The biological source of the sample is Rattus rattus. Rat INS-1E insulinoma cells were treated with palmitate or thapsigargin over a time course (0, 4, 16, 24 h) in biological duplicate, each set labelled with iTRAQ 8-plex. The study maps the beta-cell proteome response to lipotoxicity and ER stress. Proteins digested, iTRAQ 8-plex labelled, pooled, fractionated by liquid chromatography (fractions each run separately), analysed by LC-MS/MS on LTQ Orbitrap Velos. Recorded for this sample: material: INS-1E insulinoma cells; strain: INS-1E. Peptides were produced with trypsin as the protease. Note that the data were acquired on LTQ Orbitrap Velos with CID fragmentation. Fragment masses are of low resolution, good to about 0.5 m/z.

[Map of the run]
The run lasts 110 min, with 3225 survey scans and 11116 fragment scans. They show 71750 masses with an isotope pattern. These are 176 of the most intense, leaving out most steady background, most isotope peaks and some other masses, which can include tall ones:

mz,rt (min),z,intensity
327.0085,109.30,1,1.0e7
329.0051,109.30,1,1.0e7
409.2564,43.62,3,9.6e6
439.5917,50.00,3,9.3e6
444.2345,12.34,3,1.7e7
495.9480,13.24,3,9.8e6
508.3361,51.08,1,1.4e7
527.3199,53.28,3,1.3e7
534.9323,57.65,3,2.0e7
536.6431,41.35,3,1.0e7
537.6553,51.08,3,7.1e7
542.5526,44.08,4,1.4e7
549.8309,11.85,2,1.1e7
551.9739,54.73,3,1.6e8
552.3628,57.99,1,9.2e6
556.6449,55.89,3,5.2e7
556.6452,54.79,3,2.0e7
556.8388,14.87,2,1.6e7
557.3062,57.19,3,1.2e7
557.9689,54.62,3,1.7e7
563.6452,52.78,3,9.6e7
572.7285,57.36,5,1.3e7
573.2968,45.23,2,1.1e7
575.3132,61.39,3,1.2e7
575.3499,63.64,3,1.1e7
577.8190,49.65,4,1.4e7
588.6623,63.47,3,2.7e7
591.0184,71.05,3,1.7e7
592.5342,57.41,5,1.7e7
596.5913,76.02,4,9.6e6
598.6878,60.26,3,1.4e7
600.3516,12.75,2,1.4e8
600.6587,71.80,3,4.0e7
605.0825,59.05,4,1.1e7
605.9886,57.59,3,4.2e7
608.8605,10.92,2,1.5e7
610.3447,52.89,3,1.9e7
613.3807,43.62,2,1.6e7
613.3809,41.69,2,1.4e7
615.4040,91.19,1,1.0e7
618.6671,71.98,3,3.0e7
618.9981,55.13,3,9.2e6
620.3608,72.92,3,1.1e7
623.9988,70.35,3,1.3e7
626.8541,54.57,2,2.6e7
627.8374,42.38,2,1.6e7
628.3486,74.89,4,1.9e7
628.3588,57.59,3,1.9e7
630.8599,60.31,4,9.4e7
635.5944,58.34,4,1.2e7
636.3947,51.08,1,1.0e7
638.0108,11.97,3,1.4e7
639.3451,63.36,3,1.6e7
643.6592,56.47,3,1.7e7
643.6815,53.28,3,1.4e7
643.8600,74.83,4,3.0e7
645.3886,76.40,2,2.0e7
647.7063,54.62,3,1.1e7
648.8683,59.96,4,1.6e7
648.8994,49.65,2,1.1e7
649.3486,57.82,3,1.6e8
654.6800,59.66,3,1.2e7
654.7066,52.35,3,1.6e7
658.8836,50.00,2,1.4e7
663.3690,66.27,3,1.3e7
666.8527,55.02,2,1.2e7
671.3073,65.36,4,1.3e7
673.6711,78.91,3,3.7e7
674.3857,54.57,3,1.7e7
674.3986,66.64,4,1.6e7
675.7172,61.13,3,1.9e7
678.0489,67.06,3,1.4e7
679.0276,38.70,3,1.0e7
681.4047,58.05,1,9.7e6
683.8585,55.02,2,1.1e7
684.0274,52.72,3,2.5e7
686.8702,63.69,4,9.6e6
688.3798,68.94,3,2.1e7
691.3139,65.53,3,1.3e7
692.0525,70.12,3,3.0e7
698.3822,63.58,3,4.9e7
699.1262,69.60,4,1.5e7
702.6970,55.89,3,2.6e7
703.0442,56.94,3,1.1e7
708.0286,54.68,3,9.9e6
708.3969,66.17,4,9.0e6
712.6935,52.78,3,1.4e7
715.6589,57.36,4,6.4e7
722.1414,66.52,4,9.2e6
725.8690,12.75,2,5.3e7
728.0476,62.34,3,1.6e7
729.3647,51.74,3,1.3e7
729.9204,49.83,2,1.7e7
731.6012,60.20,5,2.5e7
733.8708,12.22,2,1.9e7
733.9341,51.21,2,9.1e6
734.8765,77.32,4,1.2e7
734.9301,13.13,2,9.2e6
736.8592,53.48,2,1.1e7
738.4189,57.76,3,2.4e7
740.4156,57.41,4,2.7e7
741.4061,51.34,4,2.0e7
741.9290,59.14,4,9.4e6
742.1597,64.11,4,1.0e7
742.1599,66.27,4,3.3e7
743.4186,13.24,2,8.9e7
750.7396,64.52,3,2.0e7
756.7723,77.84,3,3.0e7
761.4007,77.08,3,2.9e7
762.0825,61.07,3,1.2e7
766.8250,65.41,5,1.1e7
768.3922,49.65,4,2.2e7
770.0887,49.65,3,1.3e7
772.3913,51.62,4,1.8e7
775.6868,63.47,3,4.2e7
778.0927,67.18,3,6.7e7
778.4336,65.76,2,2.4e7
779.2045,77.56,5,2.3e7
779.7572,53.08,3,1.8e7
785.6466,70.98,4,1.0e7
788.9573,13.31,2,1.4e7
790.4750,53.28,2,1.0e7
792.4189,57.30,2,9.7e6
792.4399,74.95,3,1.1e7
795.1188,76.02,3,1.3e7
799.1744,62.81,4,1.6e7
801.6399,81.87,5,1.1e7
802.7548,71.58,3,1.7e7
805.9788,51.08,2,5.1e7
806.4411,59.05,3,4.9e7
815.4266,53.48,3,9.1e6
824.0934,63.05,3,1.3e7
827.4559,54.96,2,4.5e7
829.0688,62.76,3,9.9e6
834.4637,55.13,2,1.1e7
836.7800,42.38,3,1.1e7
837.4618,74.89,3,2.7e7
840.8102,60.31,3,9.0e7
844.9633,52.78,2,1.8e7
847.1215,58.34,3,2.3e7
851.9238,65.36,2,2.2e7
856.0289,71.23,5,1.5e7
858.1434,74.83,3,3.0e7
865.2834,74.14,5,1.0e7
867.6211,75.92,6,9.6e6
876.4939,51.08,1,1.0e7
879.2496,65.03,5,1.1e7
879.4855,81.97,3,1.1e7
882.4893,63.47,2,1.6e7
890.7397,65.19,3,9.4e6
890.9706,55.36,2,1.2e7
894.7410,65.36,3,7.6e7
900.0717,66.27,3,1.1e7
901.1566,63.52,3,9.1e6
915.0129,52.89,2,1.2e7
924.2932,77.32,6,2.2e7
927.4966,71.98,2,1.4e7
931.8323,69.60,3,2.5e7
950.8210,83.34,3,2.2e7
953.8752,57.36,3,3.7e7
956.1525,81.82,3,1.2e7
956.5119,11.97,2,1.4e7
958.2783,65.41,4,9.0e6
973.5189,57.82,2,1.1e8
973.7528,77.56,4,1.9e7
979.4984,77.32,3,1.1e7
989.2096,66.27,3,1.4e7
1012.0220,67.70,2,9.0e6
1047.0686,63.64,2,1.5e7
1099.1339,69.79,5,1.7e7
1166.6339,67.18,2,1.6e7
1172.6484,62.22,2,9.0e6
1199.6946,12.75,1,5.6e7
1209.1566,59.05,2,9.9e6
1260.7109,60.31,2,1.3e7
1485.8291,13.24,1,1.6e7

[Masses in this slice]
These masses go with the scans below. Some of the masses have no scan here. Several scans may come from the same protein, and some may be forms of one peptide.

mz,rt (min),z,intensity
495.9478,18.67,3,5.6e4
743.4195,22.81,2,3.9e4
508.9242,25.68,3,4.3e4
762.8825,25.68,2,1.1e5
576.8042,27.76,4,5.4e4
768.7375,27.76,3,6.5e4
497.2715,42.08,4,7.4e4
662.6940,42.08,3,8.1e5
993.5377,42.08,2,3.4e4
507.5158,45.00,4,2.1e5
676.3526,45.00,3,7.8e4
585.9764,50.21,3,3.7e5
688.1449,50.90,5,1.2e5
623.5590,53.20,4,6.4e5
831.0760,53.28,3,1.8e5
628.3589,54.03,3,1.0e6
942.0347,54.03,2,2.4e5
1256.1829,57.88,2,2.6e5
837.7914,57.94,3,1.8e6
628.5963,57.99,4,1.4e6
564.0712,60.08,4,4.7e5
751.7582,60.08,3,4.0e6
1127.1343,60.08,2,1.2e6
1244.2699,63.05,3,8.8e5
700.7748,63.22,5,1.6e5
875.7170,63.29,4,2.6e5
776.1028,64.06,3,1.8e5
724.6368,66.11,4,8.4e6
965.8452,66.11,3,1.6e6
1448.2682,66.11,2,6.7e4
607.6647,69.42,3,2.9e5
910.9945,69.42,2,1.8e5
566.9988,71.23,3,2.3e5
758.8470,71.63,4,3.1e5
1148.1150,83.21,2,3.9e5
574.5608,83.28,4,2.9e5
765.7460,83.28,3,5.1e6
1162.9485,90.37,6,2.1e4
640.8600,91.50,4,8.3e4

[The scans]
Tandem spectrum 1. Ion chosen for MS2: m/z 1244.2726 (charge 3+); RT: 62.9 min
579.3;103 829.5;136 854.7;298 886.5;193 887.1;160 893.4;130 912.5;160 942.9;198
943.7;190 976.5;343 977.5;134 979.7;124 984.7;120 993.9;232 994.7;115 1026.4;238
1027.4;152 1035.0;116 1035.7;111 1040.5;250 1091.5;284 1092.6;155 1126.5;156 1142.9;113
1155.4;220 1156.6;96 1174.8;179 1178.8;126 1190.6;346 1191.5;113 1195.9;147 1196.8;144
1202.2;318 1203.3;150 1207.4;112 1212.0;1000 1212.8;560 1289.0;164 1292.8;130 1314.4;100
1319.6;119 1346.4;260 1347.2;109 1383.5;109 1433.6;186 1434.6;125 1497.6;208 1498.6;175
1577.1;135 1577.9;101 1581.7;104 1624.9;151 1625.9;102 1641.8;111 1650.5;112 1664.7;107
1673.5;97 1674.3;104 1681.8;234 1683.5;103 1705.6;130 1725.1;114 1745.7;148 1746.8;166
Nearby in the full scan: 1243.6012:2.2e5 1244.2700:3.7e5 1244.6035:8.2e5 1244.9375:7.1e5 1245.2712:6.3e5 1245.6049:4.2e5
Rank 1: (+304.21)-LK(+304.21)EAQNTC(+57.02)AM(+15.99)LTTFNEVDMSNIQEM(+31.99)R
Estimated confidence: 0.20
Lower-ranked matches: (+304.21)-LK(+304.21)EAQNTC(+57.02)AM(+15.99)LTTFNEVDM(+31.99)SNIQEMR (0.15)
Source protein: Dihydrolipoyllysine-residue succinyltransferase component of 2-oxoglutarate dehydrogenase complex, mitochondrial (Dlst, Q01205, Rattus norvegicus), if the peptide is right
Labelled peaks (first sequence): [(1040.5, "y8+"), (1155.4, "y9+"), (1383.5, "y11+"), (1497.6, "y12+"), (1745.7, "y14+"), (979.7, "b3+"), (1178.8, "b5+"), (1292.8, "b6+"), (1624.9, "b9+"), (886.5, "b10++"), (942.9, "b11++"), (1174.8, "b15++"), (1289.0, "b17++"), (1346.4, "b18++"), (1156.6, "y9+ isotope"), (1498.6, "y12+ isotope"), (1625.9, "b9+ isotope"), (1746.8, "y14+ isotope")]

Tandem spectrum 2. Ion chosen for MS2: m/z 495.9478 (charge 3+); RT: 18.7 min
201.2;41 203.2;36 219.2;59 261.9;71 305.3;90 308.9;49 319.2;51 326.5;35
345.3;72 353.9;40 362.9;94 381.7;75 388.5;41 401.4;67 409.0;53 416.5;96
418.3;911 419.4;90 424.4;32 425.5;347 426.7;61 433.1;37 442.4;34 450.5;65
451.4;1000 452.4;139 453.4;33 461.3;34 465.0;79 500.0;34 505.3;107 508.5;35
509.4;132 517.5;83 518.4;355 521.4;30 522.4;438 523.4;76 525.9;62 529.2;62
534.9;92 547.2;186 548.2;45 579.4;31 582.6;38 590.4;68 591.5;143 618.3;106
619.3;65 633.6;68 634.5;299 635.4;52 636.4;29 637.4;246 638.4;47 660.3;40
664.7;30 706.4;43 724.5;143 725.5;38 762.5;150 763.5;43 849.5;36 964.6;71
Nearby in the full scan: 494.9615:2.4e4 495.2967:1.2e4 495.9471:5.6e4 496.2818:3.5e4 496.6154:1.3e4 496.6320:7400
Rank 1: (+304.21)-ISEQSDAK(+304.21)
Estimated confidence: 0.99
Lower-ranked matches: none
Source protein: ATP synthase F(1) complex subunit alpha, mitochondrial (Atp5f1a, P15999, Rattus norvegicus)
Labelled peaks: [(451.4, "y1+"), (522.4, "y2+"), (637.4, "y3+"), (724.5, "y4+"), (362.9, "y4++"), (534.9, "y7++"), (418.3, "b1+"), (505.3, "b2+"), (634.5, "b3+"), (762.5, "b4+"), (381.7, "b4++"), (849.5, "b5+"), (425.5, "b5++"), (964.6, "b6+"), (518.4, "b7++"), (706.4, "y4-H2O+"), (416.5, "b5-H2O++"), (509.4, "b7-H2O++"), (419.4, "b1+ isotope"), (452.4, "y1+ isotope"), (523.4, "y2+ isotope"), (635.4, "b3+ isotope"), (638.4, "y3+ isotope"), (725.5, "y4+ isotope"), (763.5, "b4+ isotope")]

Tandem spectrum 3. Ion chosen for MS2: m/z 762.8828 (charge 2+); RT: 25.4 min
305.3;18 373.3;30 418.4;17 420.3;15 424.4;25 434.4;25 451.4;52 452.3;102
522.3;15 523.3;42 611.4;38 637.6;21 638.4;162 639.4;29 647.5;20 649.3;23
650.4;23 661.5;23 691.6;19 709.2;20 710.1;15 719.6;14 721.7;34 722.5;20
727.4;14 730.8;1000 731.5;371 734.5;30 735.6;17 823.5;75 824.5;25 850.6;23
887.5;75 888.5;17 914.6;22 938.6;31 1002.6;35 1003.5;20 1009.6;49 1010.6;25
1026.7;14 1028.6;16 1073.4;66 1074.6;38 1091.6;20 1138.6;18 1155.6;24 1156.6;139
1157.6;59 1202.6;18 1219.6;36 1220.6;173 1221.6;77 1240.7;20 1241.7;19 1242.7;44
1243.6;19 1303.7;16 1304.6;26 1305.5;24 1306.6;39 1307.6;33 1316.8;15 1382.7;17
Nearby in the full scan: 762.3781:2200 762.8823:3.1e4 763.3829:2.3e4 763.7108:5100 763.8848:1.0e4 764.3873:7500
Rank 1: (+304.21)-FADM(+15.99)EC(+57.02)K(+304.21)
Estimated confidence: 0.90
Lower-ranked matches: none
Source protein: Pre-mRNA-splicing factor SYF1 (Xab2, Q99PK0, Rattus norvegicus)
Labelled peaks: [(451.4, "y1+"), (611.4, "y2+"), (887.5, "y4+"), (1002.6, "y5+"), (452.3, "b1+"), (523.3, "b2+"), (638.4, "b3+"), (914.6, "b5+"), (434.4, "y1-NH3+"), (424.4, "a1+"), (639.4, "b3+ isotope"), (888.5, "y4+ isotope"), (1003.5, "y5+ isotope")]

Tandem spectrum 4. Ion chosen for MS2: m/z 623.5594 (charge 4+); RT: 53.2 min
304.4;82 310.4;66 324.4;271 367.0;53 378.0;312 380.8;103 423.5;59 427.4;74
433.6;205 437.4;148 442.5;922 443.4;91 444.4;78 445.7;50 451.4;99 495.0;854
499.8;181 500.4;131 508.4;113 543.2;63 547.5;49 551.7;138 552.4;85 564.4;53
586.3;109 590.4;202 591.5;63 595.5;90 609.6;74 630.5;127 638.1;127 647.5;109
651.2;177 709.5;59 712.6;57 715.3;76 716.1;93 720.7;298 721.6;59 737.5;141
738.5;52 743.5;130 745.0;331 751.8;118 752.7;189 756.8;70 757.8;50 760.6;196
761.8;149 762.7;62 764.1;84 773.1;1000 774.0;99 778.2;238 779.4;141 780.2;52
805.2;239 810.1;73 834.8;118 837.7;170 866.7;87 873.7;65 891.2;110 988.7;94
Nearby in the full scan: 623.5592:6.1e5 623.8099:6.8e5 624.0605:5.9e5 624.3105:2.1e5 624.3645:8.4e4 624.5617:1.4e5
Rank 1: (+304.21)-RGEIIDNDM(+15.99)EDEFYLRR
Estimated confidence: 0.99
Lower-ranked matches: none
Source protein: Beta-catenin-like protein 1 (Ctnnbl1, Q4V8K2, Rattus norvegicus)
Labelled peaks: [(304.4, "y4++"), (378.0, "y5++"), (442.5, "y6++"), (499.8, "y7++"), (564.4, "y8++"), (638.1, "y9++"), (752.7, "y11++"), (810.1, "y12++"), (866.7, "y13++"), (647.5, "b3+"), (324.4, "b3++"), (760.6, "b4+"), (380.8, "b4++"), (873.7, "b5+"), (437.4, "b5++"), (988.7, "b6+"), (495.0, "b6++"), (551.7, "b7++"), (805.2, "b11++"), (773.1, "b16+++"), (737.5, "y5-NH3+"), (743.5, "b4-NH3+ or y11-H2O++"), (738.5, "y5-NH3+ isotope")]

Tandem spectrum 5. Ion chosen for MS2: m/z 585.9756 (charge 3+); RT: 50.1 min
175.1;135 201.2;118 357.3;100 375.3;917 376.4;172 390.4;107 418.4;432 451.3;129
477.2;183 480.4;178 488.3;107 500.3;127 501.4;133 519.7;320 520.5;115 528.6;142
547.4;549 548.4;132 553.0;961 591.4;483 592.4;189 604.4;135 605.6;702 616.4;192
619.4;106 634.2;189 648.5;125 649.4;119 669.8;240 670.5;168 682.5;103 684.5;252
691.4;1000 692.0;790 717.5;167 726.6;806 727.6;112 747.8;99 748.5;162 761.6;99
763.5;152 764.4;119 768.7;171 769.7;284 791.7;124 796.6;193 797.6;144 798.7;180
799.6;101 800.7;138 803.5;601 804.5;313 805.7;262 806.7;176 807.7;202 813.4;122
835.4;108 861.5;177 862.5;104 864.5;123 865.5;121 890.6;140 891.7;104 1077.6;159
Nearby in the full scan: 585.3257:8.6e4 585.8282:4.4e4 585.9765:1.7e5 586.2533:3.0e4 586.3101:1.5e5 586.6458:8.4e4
Rank 1: (+304.21)-LESYRPDTDLSR
Estimated confidence: 0.99
Lower-ranked matches: none
Source protein: Cyclin Y (Ccny, A0A8I5ZU57, Rattus norvegicus)
Labelled peaks: [(175.1, "y1+"), (375.3, "y3+"), (591.4, "y5+"), (803.5, "y7+"), (480.4, "y8++"), (605.6, "y10++"), (418.4, "b1+"), (547.4, "b2+"), (691.4, "b9++"), (791.7, "b11++"), (357.3, "y3-H2O+"), (553.0, "y9-H2O++"), (682.5, "b9-H2O++"), (390.4, "a1+"), (376.4, "y3+ isotope"), (548.4, "b2+ isotope"), (592.4, "y5+ isotope"), (804.5, "y7+ isotope")]

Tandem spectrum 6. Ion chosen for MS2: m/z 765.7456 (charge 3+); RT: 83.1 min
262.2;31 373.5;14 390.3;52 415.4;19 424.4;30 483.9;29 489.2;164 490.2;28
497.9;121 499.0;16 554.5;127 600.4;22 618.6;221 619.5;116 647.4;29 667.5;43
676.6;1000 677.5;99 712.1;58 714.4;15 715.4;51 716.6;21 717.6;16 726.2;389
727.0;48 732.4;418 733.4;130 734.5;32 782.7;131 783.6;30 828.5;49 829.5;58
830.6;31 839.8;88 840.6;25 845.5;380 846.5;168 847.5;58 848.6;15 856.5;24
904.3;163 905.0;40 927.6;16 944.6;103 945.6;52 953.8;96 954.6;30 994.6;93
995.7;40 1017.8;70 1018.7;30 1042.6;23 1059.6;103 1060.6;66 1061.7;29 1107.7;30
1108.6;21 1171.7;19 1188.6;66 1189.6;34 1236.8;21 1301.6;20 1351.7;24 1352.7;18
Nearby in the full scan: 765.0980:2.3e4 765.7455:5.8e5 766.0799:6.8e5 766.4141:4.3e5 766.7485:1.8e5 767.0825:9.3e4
Rank 1: (+304.21)-RGEVTFLEDVLNEVQSR
Estimated confidence: 0.99
Lower-ranked matches: none
Source protein: Probable arginine--tRNA ligase, mitochondrial (Rars2, B0BNA3, Rattus norvegicus)
Labelled peaks: [(262.2, "y2+"), (390.3, "y3+"), (489.2, "y4+"), (732.4, "y6+"), (845.5, "y7+"), (944.6, "y8+"), (1059.6, "y9+"), (1188.6, "y10+"), (1301.6, "y11+"), (647.4, "b3+"), (424.4, "b5++"), (994.6, "b6+"), (497.9, "b6++"), (1107.7, "b7+"), (554.5, "b7++"), (1236.8, "b8+"), (1351.7, "b9+"), (676.6, "b9++"), (726.2, "b10++"), (782.7, "b11++"), (839.8, "b12++"), (904.3, "b13++"), (953.8, "b14++"), (1017.8, "b15++"), (600.4, "y5-H2O+"), (715.4, "y6-NH3+"), (828.5, "y7-NH3+"), (1042.6, "y9-NH3+"), (829.5, "b5-H2O+"), (667.5, "b9-H2O++"), (618.6, "b8++ or y5+"), (490.2, "y4+ isotope"), (716.6, "y6-NH3+ isotope"), (733.4, "y6+ isotope"), (830.6, "b5-H2O+ isotope"), (846.5, "y7+ isotope"), (945.6, "y8+ isotope"), (995.7, "b6+ isotope"), (1060.6, "y9+ isotope"), (1108.6, "b7+ isotope"), (1189.6, "y10+ isotope"), (1352.7, "b9+ isotope")]

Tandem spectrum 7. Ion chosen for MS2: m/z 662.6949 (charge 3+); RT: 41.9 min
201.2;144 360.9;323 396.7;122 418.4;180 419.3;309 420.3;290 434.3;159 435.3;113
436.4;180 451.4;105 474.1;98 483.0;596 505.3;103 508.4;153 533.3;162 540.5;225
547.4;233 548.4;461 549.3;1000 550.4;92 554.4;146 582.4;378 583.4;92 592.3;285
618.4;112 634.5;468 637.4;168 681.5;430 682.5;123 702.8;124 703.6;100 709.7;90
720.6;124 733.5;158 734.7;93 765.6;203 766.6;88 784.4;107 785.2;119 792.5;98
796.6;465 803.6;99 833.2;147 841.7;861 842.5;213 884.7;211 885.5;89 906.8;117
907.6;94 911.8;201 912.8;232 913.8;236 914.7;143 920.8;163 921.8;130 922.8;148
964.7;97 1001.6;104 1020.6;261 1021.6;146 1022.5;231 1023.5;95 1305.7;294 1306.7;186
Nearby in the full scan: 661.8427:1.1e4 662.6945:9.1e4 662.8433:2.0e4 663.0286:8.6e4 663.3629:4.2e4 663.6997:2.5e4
Rank 1: (+304.21)-NYVPEDEDLK(+304.21)R
Estimated confidence: 0.99
Lower-ranked matches: none
Source protein: Coiled-coil domain containing 12 (Predicted), isoform CRA_a (Ccdc12, A6I3G1, Rattus norvegicus)
Labelled peaks: [(720.6, "y3+"), (418.4, "y4++"), (964.7, "y5+"), (483.0, "y5++"), (540.5, "y6++"), (1305.7, "y8+"), (702.8, "y9++"), (784.4, "y10++"), (419.3, "b1+"), (582.4, "b2+"), (681.5, "b3+"), (1022.5, "b6+"), (906.8, "b10++"), (554.4, "a2+"), (360.9, "y6+++ or y3++"), (583.4, "b2+ isotope"), (682.5, "b3+ isotope"), (1023.5, "b6+ isotope"), (1306.7, "y8+ isotope")]

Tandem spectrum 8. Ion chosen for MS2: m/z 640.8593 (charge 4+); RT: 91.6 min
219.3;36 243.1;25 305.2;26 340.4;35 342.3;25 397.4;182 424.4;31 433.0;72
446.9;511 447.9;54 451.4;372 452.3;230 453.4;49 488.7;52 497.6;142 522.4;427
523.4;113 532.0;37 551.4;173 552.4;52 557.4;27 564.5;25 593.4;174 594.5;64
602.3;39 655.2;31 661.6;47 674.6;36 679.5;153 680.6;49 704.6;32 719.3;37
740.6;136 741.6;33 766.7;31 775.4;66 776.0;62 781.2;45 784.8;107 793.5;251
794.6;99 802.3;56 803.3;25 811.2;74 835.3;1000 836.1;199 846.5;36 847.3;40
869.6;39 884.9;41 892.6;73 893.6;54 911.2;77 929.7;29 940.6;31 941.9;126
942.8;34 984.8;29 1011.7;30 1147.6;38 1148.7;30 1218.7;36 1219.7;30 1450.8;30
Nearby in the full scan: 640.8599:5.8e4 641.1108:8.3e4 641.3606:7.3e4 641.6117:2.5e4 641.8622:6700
Rank 1: (+304.21)-FVQNVTSDLQLAAEFAAK(+304.21)
Estimated confidence: 0.99
Lower-ranked matches: none
Source protein: Forkhead box protein K1 (Foxk1, D3ZU55, Rattus norvegicus)
Labelled peaks: [(451.4, "y1+"), (522.4, "y2+"), (593.4, "y3+"), (740.6, "y4+"), (869.6, "y5+"), (940.6, "y6+"), (1011.7, "y7+"), (784.8, "y12++"), (835.3, "y13++"), (941.9, "y15++"), (551.4, "b2+"), (679.5, "b3+"), (793.5, "b4+"), (397.4, "b4++"), (892.6, "b5+"), (446.9, "b5++"), (811.2, "b12++"), (846.5, "b13++"), (911.2, "b14++"), (984.8, "b15++"), (424.4, "a1+"), (497.6, "b6++ or y7-H2O++"), (552.4, "b2+ isotope"), (594.5, "y3+ isotope"), (680.6, "b3+ isotope"), (741.6, "y4+ isotope"), (794.6, "b4+ isotope")]

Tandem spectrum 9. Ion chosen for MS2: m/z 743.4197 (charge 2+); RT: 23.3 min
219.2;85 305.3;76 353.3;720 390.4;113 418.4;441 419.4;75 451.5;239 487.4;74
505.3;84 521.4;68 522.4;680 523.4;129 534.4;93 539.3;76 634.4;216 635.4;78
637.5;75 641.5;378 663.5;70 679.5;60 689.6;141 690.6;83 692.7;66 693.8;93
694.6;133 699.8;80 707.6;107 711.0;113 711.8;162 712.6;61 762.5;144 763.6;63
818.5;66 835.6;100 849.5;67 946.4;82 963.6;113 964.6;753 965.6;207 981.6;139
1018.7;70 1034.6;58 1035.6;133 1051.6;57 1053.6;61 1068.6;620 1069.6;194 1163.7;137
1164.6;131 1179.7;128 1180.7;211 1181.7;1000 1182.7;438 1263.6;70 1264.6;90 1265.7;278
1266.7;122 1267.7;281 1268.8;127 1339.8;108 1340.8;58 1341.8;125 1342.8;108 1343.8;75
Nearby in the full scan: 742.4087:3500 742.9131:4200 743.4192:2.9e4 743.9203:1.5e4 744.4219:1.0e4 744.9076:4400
The same neutral mass as scan 2, in a different charge state, but 5 min later. Recurring here: scan 2's b2+, b3+, b4+, b5+, b6+, y1+, y2+ and y3+.
Rank 1: (+304.21)-ISEQSDAK(+304.21)
Estimated confidence: 0.99
Lower-ranked matches: none
Source protein: ATP synthase F(1) complex subunit alpha, mitochondrial (Atp5f1a, P15999, Rattus norvegicus)
Labelled peaks: [(451.5, "y1+"), (522.4, "y2+"), (637.5, "y3+"), (981.6, "y6+"), (1068.6, "y7+"), (418.4, "b1+"), (505.3, "b2+"), (634.4, "b3+"), (762.5, "b4+"), (849.5, "b5+"), (964.6, "b6+"), (1035.6, "b7+"), (835.6, "y5-NH3+"), (963.6, "y6-H2O+"), (1051.6, "y7-NH3+"), (487.4, "b2-H2O+"), (1018.7, "b7-NH3+"), (390.4, "a1+"), (419.4, "b1+ isotope"), (523.4, "y2+ isotope"), (635.4, "b3+ isotope"), (763.6, "b4+ isotope"), (965.6, "b6+ isotope"), (1069.6, "y7+ isotope")]

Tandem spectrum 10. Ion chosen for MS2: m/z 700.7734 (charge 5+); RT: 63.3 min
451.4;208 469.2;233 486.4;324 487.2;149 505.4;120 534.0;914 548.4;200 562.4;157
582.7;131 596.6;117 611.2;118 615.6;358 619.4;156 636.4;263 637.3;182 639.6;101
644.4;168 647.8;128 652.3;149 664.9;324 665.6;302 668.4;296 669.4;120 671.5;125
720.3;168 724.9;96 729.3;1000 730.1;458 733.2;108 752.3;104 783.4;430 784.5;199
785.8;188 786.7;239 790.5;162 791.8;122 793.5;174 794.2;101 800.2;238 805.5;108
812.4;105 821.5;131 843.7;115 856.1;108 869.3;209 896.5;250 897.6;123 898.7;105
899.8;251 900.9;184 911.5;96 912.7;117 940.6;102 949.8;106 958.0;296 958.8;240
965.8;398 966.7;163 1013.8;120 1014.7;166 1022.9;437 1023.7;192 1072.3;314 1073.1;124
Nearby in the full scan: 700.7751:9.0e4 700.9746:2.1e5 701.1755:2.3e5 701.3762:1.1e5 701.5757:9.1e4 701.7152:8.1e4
Rank 1: (+304.21)-SIK(+304.21)EYQVEDDNLEK(+304.21)LDGC(+57.02)IYR
Estimated confidence: 0.99
Lower-ranked matches: none
Source protein: Cell cycle progression 1 (Ccpg1, A0A8I5ZKK0, Rattus norvegicus)
Labelled peaks: [(451.4, "y3+"), (668.4, "y5+"), (783.4, "y6+"), (896.5, "y7+"), (664.9, "y8++"), (1022.9, "y14++"), (1072.3, "y15++"), (505.4, "b2+"), (534.0, "b4++"), (615.6, "b5++"), (729.3, "b7++"), (965.8, "b11++"), (669.4, "y5+ isotope"), (784.5, "y6+ isotope"), (897.6, "y7+ isotope")]

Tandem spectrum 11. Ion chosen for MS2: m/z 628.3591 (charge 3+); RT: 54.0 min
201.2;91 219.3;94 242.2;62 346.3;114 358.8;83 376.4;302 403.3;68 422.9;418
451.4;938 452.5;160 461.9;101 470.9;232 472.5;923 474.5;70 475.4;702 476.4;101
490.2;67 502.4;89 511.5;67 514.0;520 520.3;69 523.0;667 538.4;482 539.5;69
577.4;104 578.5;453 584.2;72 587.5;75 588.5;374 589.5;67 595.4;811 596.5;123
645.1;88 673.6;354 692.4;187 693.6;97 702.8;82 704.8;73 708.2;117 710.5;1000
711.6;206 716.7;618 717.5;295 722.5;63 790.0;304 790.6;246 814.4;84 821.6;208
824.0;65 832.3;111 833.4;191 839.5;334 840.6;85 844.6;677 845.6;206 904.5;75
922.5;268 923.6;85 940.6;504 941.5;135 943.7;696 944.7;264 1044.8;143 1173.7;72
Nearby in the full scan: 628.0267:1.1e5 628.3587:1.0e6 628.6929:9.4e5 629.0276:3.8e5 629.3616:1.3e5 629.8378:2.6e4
Rank 1: (+304.21)-AVLQQVTEDGSK(+304.21)
Estimated confidence: 0.99
Lower-ranked matches: none
Source protein: Probable arginine--tRNA ligase, mitochondrial (Rars2, B0BNA3, Rattus norvegicus)
Labelled peaks: [(451.4, "y1+"), (538.4, "y2+"), (595.4, "y3+"), (710.5, "y4+"), (839.5, "y5+"), (940.6, "y6+"), (470.9, "y6++"), (520.3, "y7++"), (584.2, "y8++"), (704.8, "y10++"), (376.4, "b1+"), (475.4, "b2+"), (588.5, "b3+"), (358.8, "b4++"), (844.6, "b5+"), (943.7, "b6+"), (472.5, "b6++"), (1044.8, "b7+"), (523.0, "b7++"), (1173.7, "b8+"), (587.5, "b8++"), (645.1, "b9++"), (673.6, "b10++"), (577.4, "y3-H2O+"), (692.4, "y4-H2O+"), (922.5, "y6-H2O+"), (461.9, "y6-H2O++"), (511.5, "y7-H2O++"), (514.0, "b7-H2O++"), (578.5, "b8-H2O++"), (708.2, "b11-H2O++"), (716.7, "b4+ or b11++"), (452.5, "y1+ isotope"), (476.4, "b2+ isotope"), (539.5, "y2+ isotope"), (589.5, "b3+ isotope"), (596.5, "y3+ isotope"), (711.6, "y4+ isotope"), (840.6, "y5+ isotope"), (845.6, "b5+ isotope"), (923.6, "y6-H2O+ isotope"), (941.5, "y6+ isotope"), (944.7, "b6+ isotope")]

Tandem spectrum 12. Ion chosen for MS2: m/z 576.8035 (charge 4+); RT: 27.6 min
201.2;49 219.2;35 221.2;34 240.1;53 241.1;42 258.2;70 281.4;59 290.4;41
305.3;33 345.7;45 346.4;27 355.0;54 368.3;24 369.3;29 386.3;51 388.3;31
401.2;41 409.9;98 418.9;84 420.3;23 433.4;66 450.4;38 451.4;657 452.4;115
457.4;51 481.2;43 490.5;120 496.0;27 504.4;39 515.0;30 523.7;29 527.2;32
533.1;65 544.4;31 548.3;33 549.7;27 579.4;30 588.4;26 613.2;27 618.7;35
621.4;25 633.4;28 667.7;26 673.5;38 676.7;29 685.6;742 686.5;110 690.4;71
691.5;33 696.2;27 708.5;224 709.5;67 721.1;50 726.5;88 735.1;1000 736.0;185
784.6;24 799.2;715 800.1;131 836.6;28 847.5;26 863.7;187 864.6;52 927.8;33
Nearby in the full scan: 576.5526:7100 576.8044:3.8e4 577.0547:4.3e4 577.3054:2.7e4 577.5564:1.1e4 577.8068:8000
Rank 1: (+304.21)-QAEENLHDQVQEQK(+304.21)
Estimated confidence: 0.99
Lower-ranked matches: none
Source protein: Early endosome antigen 1 (Eea1, A0A8I6AIN6, Rattus norvegicus)
Labelled peaks: [(451.4, "y1+"), (579.4, "y2+"), (708.5, "y3+"), (418.9, "y4++"), (504.4, "b2+"), (633.4, "b3+"), (685.6, "b9++"), (735.1, "b10++"), (799.2, "b11++"), (863.7, "b12++"), (452.4, "y1+ isotope"), (709.5, "y3+ isotope")]

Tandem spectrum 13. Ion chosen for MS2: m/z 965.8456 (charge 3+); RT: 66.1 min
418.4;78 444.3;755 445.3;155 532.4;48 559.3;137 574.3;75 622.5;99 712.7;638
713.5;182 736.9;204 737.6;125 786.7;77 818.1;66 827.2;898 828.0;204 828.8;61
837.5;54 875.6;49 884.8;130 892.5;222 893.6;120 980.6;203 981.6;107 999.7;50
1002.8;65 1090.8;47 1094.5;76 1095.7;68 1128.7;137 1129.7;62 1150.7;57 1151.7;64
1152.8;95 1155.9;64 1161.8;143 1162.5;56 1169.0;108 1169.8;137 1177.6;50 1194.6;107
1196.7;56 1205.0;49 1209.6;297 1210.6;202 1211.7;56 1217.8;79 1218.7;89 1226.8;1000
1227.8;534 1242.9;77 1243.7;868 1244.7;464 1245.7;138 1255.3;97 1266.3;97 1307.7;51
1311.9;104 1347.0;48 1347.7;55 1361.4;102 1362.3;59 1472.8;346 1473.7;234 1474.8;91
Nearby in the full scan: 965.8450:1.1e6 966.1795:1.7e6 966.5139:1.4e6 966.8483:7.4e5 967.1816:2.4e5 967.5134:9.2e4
Rank 1: (+304.21)-IRPTVQEDGGDVIYRGFEDGIVR
Estimated confidence: 0.99
Lower-ranked matches: none
Source protein: NFU1 iron-sulfur cluster scaffold homolog, mitochondrial (Nfu1, D3ZA85, Rattus norvegicus)
Labelled peaks: [(444.3, "y4+"), (559.3, "y5+"), (892.5, "y8+"), (712.7, "y12++"), (827.2, "y15++"), (884.8, "y16++"), (1161.8, "y21++"), (574.3, "b2+"), (999.7, "b6+"), (1128.7, "b7+"), (1243.7, "b8+"), (622.5, "b8++"), (1472.8, "b11+"), (786.7, "b12++"), (1002.8, "b15++"), (1169.0, "b18++"), (1226.8, "b19++"), (1255.3, "b20++"), (1311.9, "b21++"), (1361.4, "b22++"), (1194.6, "y10-NH3+"), (1307.7, "y11-NH3+"), (1152.8, "y21-H2O++"), (1217.8, "b19-H2O++"), (736.9, "b11++ or b17+++"), (445.3, "y4+ isotope"), (893.6, "y8+ isotope"), (1129.7, "b7+ isotope"), (1244.7, "b8+ isotope"), (1473.7, "b11+ isotope")]

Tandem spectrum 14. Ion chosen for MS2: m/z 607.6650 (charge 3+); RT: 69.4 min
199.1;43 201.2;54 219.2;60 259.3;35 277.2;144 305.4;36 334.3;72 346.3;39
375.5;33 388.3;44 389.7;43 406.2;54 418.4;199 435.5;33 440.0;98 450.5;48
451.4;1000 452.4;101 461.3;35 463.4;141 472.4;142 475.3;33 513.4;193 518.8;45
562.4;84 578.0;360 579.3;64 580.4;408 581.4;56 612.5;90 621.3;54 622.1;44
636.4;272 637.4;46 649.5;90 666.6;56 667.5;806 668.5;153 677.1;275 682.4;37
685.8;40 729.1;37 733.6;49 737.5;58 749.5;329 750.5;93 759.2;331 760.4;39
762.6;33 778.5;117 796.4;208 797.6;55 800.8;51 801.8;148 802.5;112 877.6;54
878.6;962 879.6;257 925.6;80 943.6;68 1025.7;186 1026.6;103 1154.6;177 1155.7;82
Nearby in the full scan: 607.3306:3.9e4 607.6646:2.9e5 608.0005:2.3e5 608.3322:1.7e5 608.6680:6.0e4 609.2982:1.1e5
Rank 1: (+304.21)-LW(+31.99)IEFESEK(+304.21)
Estimated confidence: 0.90
Lower-ranked matches: none
Source protein: HECT-type E3 ubiquitin transferase (Nedd4l, F1LRN8, Rattus norvegicus)
Labelled peaks: [(451.4, "y1+"), (580.4, "y2+"), (667.5, "y3+"), (334.3, "y3++"), (796.4, "y4+"), (943.6, "y5+"), (472.4, "y5++"), (418.4, "b1+"), (636.4, "b2+"), (749.5, "b3+"), (878.6, "b4+"), (440.0, "b4++"), (1025.7, "b5+"), (513.4, "b5++"), (1154.6, "b6+"), (578.0, "b6++"), (562.4, "y2-H2O+"), (649.5, "y3-H2O+"), (778.5, "y4-H2O+"), (925.6, "y5-H2O+"), (463.4, "y5-H2O++"), (612.5, "b7-H2O++"), (677.1, "b8-H2O++"), (452.4, "y1+ isotope"), (581.4, "y2+ isotope"), (637.4, "b2+ isotope"), (668.5, "y3+ isotope"), (750.5, "b3+ isotope"), (797.6, "y4+ isotope"), (879.6, "b4+ isotope"), (1026.6, "b5+ isotope"), (1155.7, "b6+ isotope")]

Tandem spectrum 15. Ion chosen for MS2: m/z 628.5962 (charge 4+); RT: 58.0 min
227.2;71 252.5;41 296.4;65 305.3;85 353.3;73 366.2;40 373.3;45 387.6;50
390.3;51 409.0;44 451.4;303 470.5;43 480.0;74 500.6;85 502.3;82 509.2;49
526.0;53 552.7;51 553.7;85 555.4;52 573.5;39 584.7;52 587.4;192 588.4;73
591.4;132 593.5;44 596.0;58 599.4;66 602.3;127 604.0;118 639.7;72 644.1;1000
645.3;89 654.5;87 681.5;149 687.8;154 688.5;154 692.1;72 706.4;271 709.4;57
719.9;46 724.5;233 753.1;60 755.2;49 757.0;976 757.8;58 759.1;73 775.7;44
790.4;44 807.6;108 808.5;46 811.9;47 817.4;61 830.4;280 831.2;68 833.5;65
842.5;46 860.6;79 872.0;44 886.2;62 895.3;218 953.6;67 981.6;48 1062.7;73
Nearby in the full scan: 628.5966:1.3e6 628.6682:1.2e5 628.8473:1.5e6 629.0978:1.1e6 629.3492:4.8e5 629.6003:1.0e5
Rank 1: (+304.21)-VIQEGRGELPEFQDGTK(+304.21)
Estimated confidence: 0.99
Lower-ranked matches: none
Source protein: AH receptor-interacting protein (Aip, Q5FWY5, Rattus norvegicus)
Labelled peaks: [(451.4, "y1+"), (305.3, "y3++"), (724.5, "y4+"), (500.6, "y6++"), (587.4, "b8++"), (644.1, "b9++"), (757.0, "b11++"), (830.4, "b12++"), (591.4, "y3-H2O+"), (706.4, "y4-H2O+"), (981.6, "y6-H2O+")]

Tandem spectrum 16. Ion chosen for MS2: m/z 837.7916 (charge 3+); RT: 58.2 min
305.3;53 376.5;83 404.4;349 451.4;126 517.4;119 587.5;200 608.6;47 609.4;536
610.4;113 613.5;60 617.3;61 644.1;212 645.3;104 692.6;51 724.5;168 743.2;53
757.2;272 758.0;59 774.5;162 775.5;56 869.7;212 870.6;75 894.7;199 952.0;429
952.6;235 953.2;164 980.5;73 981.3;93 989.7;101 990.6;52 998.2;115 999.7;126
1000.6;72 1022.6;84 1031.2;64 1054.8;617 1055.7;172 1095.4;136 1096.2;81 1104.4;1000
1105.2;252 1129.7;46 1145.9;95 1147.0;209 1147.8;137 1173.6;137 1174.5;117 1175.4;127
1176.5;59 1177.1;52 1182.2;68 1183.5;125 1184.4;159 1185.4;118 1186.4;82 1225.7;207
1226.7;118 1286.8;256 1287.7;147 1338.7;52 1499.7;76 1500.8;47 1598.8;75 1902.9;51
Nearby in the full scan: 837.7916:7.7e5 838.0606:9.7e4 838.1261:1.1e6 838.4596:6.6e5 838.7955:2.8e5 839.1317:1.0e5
Same neutral mass as scan 15, in a different charge state and at about the same time. Recurring here: that scan's b8++, b9++, b11++, y1+, y3++ and y4+.
Rank 1: (+304.21)-VIQEGRGELPEFQDGTK(+304.21)
Estimated confidence: 0.99
Lower-ranked matches: none
Source protein: AH receptor-interacting protein (Aip, Q5FWY5, Rattus norvegicus)
Labelled peaks: [(451.4, "y1+"), (609.4, "y3+"), (305.3, "y3++"), (724.5, "y4+"), (999.7, "y6+"), (1225.7, "y8+"), (613.5, "y8++"), (1338.7, "y9+"), (869.7, "y13++"), (998.2, "y15++"), (1054.8, "y16++"), (404.4, "b1+"), (517.4, "b2+"), (774.5, "b4+"), (1173.6, "b8+"), (587.5, "b8++"), (1286.8, "b9+"), (644.1, "b9++"), (692.6, "b10++"), (757.2, "b11++"), (894.7, "b13++"), (1902.9, "b14+"), (952.0, "b14++"), (980.5, "b15++"), (1031.2, "b16++"), (610.4, "y3+ isotope"), (775.5, "b4+ isotope"), (1000.6, "y6+ isotope"), (1174.5, "b8+ isotope"), (1226.7, "y8+ isotope"), (1287.7, "b9+ isotope")]

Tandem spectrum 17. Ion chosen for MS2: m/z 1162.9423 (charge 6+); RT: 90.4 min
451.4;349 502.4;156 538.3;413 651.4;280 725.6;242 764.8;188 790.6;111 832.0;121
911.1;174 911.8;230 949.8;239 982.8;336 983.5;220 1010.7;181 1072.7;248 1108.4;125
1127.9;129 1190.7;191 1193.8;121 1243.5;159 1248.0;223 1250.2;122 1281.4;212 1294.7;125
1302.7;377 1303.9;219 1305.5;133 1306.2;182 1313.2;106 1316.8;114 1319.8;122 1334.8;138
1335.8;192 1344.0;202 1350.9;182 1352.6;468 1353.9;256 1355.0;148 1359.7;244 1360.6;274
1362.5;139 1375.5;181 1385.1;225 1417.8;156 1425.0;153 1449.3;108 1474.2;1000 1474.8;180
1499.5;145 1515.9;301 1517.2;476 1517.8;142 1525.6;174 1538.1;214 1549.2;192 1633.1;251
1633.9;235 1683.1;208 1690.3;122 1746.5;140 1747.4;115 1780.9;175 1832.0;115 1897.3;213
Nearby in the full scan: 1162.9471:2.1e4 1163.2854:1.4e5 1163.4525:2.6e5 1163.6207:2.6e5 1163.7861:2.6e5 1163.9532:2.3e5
Rank 1: no peptide assigned

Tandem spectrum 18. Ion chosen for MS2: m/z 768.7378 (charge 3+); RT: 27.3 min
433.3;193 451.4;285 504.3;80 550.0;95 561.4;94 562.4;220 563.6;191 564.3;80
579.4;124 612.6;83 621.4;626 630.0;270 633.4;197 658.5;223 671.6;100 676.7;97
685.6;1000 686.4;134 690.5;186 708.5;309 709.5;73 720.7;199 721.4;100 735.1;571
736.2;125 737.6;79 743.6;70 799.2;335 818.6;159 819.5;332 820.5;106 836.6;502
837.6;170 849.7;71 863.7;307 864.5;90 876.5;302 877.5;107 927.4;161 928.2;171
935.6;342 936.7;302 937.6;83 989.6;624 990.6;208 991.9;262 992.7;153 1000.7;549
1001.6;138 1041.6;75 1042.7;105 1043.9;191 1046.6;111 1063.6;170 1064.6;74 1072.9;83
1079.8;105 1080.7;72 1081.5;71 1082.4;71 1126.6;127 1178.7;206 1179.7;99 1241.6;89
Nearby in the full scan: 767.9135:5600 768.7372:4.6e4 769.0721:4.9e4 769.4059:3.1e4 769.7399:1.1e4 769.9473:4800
The same neutral mass as scan 12, at another charge and at about the same time. The peaks in common include that scan's b3+, b9++, b10++, b11++, b12++, y1+, y2+ and y3+.
Rank 1: (+304.21)-QAEENLHDQVQEQK(+304.21)
Estimated confidence: 0.99
Lower-ranked matches: none
Source protein: Early endosome antigen 1 (Eea1, A0A8I6AIN6, Rattus norvegicus)
Labelled peaks: [(451.4, "y1+"), (579.4, "y2+"), (708.5, "y3+"), (935.6, "y5+"), (1063.6, "y6+"), (1178.7, "y7+"), (658.5, "y8++"), (433.3, "b1+"), (504.3, "b2+"), (633.4, "b3+"), (876.5, "b5+"), (989.6, "b6+"), (1126.6, "b7+"), (1241.6, "b8+"), (621.4, "b8++"), (685.6, "b9++"), (735.1, "b10++"), (799.2, "b11++"), (863.7, "b12++"), (561.4, "y2-H2O+"), (562.4, "y2-NH3+"), (690.5, "y3-H2O+"), (818.6, "y4-H2O+"), (819.5, "y4-NH3+"), (1046.6, "y6-NH3+"), (836.6, "y4+ or y11++"), (709.5, "y3+ isotope"), (820.5, "y4-NH3+ isotope"), (877.5, "b5+ isotope"), (990.6, "b6+ isotope"), (1064.6, "y6+ isotope"), (1179.7, "y7+ isotope")]

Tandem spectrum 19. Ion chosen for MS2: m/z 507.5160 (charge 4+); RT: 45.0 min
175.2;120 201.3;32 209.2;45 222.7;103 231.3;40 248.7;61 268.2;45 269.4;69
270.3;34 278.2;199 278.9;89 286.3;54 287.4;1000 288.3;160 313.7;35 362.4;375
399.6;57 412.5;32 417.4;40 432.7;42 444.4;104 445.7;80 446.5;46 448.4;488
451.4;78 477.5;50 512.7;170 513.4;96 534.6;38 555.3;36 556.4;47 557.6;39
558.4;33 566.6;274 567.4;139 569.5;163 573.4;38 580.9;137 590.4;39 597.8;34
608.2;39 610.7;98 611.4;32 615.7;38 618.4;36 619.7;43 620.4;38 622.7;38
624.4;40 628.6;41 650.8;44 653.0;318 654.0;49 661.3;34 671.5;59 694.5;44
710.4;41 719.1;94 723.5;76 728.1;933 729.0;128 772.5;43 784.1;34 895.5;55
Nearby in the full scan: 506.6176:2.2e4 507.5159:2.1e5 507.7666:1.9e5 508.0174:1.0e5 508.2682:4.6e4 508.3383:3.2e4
Rank 1: (+304.21)-RFDGDELTTDERIR
Estimated confidence: 0.99
Lower-ranked matches: none
Source protein: Zinc finger ZZ-type and EF-hand domain containing 1 (Zzef1, D3ZG78, Rattus norvegicus)
Labelled peaks: [(175.2, "y1+"), (444.4, "y3+"), (222.7, "y3++"), (573.4, "y4+"), (287.4, "y4++"), (566.6, "y9++"), (624.4, "y10++"), (653.0, "y11++"), (710.4, "y12++"), (723.5, "b3+"), (362.4, "b3++"), (895.5, "b5+"), (448.4, "b5++"), (512.7, "b6++"), (569.5, "b7++"), (728.1, "b10++"), (580.9, "b12+++"), (719.1, "b10-H2O++")]

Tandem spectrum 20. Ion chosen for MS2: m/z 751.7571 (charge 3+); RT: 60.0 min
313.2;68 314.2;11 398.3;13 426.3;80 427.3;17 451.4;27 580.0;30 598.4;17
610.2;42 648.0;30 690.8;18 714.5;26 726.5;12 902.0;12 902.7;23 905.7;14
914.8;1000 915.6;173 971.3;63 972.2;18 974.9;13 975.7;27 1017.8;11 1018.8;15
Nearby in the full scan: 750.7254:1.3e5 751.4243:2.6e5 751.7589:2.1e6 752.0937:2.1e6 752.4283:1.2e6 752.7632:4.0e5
Rank 1: (+42.01)-AAQIPESDQIK(+304.21)QFK(+304.21)
Estimated confidence: 0.90
Lower-ranked matches: none
Source protein: Mitochondrial import inner membrane translocase subunit Tim9 (Timm9, Q9WV97, Rattus norvegicus)
Labelled peaks: [(451.4, "y1+"), (598.4, "y2+"), (726.5, "y3+"), (580.0, "y4++"), (914.8, "y10++"), (610.2, "y10+++"), (971.3, "y11++"), (648.0, "y11+++"), (714.5, "y13+++"), (313.2, "b3+"), (426.3, "b4+"), (427.3, "b4+ isotope")]

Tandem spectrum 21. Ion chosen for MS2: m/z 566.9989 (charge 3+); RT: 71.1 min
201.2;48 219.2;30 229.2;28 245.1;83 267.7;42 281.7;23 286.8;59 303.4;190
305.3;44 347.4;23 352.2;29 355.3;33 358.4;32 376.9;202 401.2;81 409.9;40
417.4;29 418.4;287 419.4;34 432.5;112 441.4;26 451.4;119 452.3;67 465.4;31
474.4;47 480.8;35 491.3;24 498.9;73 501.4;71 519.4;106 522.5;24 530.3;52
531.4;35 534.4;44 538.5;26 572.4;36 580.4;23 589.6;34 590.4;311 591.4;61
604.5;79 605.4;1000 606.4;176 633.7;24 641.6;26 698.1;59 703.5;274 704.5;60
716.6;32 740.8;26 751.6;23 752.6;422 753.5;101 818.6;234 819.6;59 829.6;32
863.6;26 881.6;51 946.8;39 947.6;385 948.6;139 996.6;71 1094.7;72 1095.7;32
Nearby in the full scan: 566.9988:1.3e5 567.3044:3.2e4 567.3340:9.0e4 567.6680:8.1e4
Rank 1: (+304.21)-ITALDEFAT(-18.01)K(+304.21)
Estimated confidence: 0.90
Lower-ranked matches: none
Source protein: Spectrin alpha chain, non-erythrocytic 1 (Sptan1, P16086, Rattus norvegicus)
Labelled peaks: [(451.4, "y1+"), (534.4, "y2+"), (605.4, "y3+"), (303.4, "y3++"), (752.6, "y4+"), (376.9, "y4++"), (881.6, "y5+"), (441.4, "y5++"), (996.6, "y6+"), (498.9, "y6++"), (641.6, "y9++"), (418.4, "b1+"), (519.4, "b2+"), (590.4, "b3+"), (703.5, "b4+"), (818.6, "b5+"), (409.9, "b5++"), (947.6, "b6+"), (474.4, "b6++"), (1094.7, "b7+"), (863.6, "y5-H2O+"), (432.5, "y5-H2O++"), (501.4, "b2-H2O+"), (572.4, "b3-H2O+"), (491.3, "a2+"), (419.4, "b1+ isotope"), (591.4, "b3+ isotope"), (606.4, "y3+ isotope"), (704.5, "b4+ isotope"), (753.5, "y4+ isotope"), (819.6, "b5+ isotope"), (948.6, "b6+ isotope"), (1095.7, "b7+ isotope")]

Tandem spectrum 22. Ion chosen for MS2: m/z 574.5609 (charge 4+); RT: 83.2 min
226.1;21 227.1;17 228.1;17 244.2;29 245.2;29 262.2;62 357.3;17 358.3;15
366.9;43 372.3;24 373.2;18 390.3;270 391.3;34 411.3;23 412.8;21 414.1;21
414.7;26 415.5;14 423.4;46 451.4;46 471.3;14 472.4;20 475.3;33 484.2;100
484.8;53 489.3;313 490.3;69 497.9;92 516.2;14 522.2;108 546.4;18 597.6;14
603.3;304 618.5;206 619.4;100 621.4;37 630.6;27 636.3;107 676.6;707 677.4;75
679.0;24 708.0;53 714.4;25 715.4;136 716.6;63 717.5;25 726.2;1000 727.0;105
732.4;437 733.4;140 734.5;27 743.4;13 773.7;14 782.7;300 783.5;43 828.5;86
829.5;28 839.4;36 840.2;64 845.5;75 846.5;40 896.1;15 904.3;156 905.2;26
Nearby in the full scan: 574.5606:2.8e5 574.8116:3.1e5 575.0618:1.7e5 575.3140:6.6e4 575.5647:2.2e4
Same neutral mass as scan 6, in a different charge state and at about the same time. Recurring here: that scan's b11++, b12++, b13++, y2+, y3+, y4+, y6+ and y7+.
Rank 1: (+304.21)-RGEVTFLEDVLNEVQSR
Estimated confidence: 0.99
Lower-ranked matches: none
Source protein: Probable arginine--tRNA ligase, mitochondrial (Rars2, B0BNA3, Rattus norvegicus)
Labelled peaks: [(262.2, "y2+"), (390.3, "y3+"), (489.3, "y4+"), (732.4, "y6+"), (845.5, "y7+"), (497.9, "b6++"), (676.6, "b9++"), (726.2, "b10++"), (782.7, "b11++"), (839.4, "b12++"), (904.3, "b13++"), (244.2, "y2-H2O+"), (372.3, "y3-H2O+"), (714.4, "y6-H2O+"), (715.4, "y6-NH3+"), (828.5, "y7-NH3+"), (391.3, "y3+ isotope"), (716.6, "y6-NH3+ isotope"), (733.4, "y6+ isotope"), (846.5, "y7+ isotope")]

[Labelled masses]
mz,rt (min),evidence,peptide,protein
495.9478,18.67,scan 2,(+304.21)-ISEQSDAK(+304.21),Atp5f1a
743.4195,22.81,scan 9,(+304.21)-ISEQSDAK(+304.21),Atp5f1a
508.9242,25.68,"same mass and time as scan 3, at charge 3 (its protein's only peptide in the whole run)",(+304.21)-FADM(+15.99)EC(+57.02)K(+304.21),Xab2 (rests on one peptide)
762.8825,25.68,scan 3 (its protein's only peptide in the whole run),(+304.21)-FADM(+15.99)EC(+57.02)K(+304.21),Xab2 (rests on one peptide)
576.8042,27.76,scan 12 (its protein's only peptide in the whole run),(+304.21)-QAEENLHDQVQEQK(+304.21),Eea1 (rests on one peptide)
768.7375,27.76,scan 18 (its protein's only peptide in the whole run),(+304.21)-QAEENLHDQVQEQK(+304.21),Eea1 (rests on one peptide)
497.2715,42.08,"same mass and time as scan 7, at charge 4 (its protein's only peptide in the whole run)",(+304.21)-NYVPEDEDLK(+304.21)R,Ccdc12 (rests on one peptide)
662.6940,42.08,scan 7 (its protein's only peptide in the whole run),(+304.21)-NYVPEDEDLK(+304.21)R,Ccdc12 (rests on one peptide)
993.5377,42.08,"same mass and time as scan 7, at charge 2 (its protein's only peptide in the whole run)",(+304.21)-NYVPEDEDLK(+304.21)R,Ccdc12 (rests on one peptide)
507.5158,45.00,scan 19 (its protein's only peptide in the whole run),(+304.21)-RFDGDELTTDERIR,Zzef1 (rests on one peptide)
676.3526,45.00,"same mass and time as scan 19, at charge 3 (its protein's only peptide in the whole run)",(+304.21)-RFDGDELTTDERIR,Zzef1 (rests on one peptide)
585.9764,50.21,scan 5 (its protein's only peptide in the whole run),(+304.21)-LESYRPDTDLSR,Ccny (rests on one peptide)
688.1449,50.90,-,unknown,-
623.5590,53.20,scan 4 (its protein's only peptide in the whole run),(+304.21)-RGEIIDNDM(+15.99)EDEFYLRR,Ctnnbl1 (rests on one peptide)
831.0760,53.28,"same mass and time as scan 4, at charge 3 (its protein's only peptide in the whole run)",(+304.21)-RGEIIDNDM(+15.99)EDEFYLRR,Ctnnbl1 (rests on one peptide)
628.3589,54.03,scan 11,(+304.21)-AVLQQVTEDGSK(+304.21),Rars2
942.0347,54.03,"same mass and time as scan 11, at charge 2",(+304.21)-AVLQQVTEDGSK(+304.21),Rars2
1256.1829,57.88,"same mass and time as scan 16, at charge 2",(+304.21)-VIQEGRGELPEFQDGTK(+304.21),Aip
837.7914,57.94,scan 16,(+304.21)-VIQEGRGELPEFQDGTK(+304.21),Aip
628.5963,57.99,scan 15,(+304.21)-VIQEGRGELPEFQDGTK(+304.21),Aip
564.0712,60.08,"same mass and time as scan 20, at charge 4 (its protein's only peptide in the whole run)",(+42.01)-AAQIPESDQIK(+304.21)QFK(+304.21),Timm9 (rests on one peptide)
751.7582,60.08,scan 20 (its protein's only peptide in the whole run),(+42.01)-AAQIPESDQIK(+304.21)QFK(+304.21),Timm9 (rests on one peptide)
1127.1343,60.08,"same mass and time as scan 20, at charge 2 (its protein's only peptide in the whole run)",(+42.01)-AAQIPESDQIK(+304.21)QFK(+304.21),Timm9 (rests on one peptide)
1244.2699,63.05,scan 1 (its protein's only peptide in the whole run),(+304.21)-LK(+304.21)EAQNTC(+57.02)AM(+15.99)LTTFNEVDMSNIQEM(+31.99)R (only a guess),"Dlst, if the peptide is right (rests on one peptide)"
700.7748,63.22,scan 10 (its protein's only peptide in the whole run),(+304.21)-SIK(+304.21)EYQVEDDNLEK(+304.21)LDGC(+57.02)IYR,Ccpg1 (rests on one peptide)
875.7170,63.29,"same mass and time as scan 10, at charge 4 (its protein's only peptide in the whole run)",(+304.21)-SIK(+304.21)EYQVEDDNLEK(+304.21)LDGC(+57.02)IYR,Ccpg1 (rests on one peptide)
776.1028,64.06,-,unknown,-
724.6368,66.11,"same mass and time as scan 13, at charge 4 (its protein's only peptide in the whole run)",(+304.21)-IRPTVQEDGGDVIYRGFEDGIVR,Nfu1 (rests on one peptide)
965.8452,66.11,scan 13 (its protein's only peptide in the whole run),(+304.21)-IRPTVQEDGGDVIYRGFEDGIVR,Nfu1 (rests on one peptide)
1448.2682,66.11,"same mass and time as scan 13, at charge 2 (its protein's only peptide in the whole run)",(+304.21)-IRPTVQEDGGDVIYRGFEDGIVR,Nfu1 (rests on one peptide)
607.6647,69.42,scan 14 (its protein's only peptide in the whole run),(+304.21)-LW(+31.99)IEFESEK(+304.21),Nedd4l (rests on one peptide)
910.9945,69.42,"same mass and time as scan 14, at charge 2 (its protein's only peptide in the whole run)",(+304.21)-LW(+31.99)IEFESEK(+304.21),Nedd4l (rests on one peptide)
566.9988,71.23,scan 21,(+304.21)-ITALDEFAT(-18.01)K(+304.21),Sptan1
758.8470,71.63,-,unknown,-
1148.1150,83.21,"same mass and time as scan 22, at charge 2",(+304.21)-RGEVTFLEDVLNEVQSR,Rars2
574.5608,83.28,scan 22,(+304.21)-RGEVTFLEDVLNEVQSR,Rars2
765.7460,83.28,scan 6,(+304.21)-RGEVTFLEDVLNEVQSR,Rars2
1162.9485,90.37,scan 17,unknown,-
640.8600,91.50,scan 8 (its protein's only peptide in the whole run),(+304.21)-FVQNVTSDLQLAAEFAAK(+304.21),Foxk1 (rests on one peptide)

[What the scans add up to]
- Scans 6, 11 and 22: 2 peptides of Probable arginine--tRNA ligase, mitochondrial (Rars2, B0BNA3, Rattus norvegicus). These scans cover residues 100-111 and 387-403 of its 578 residues.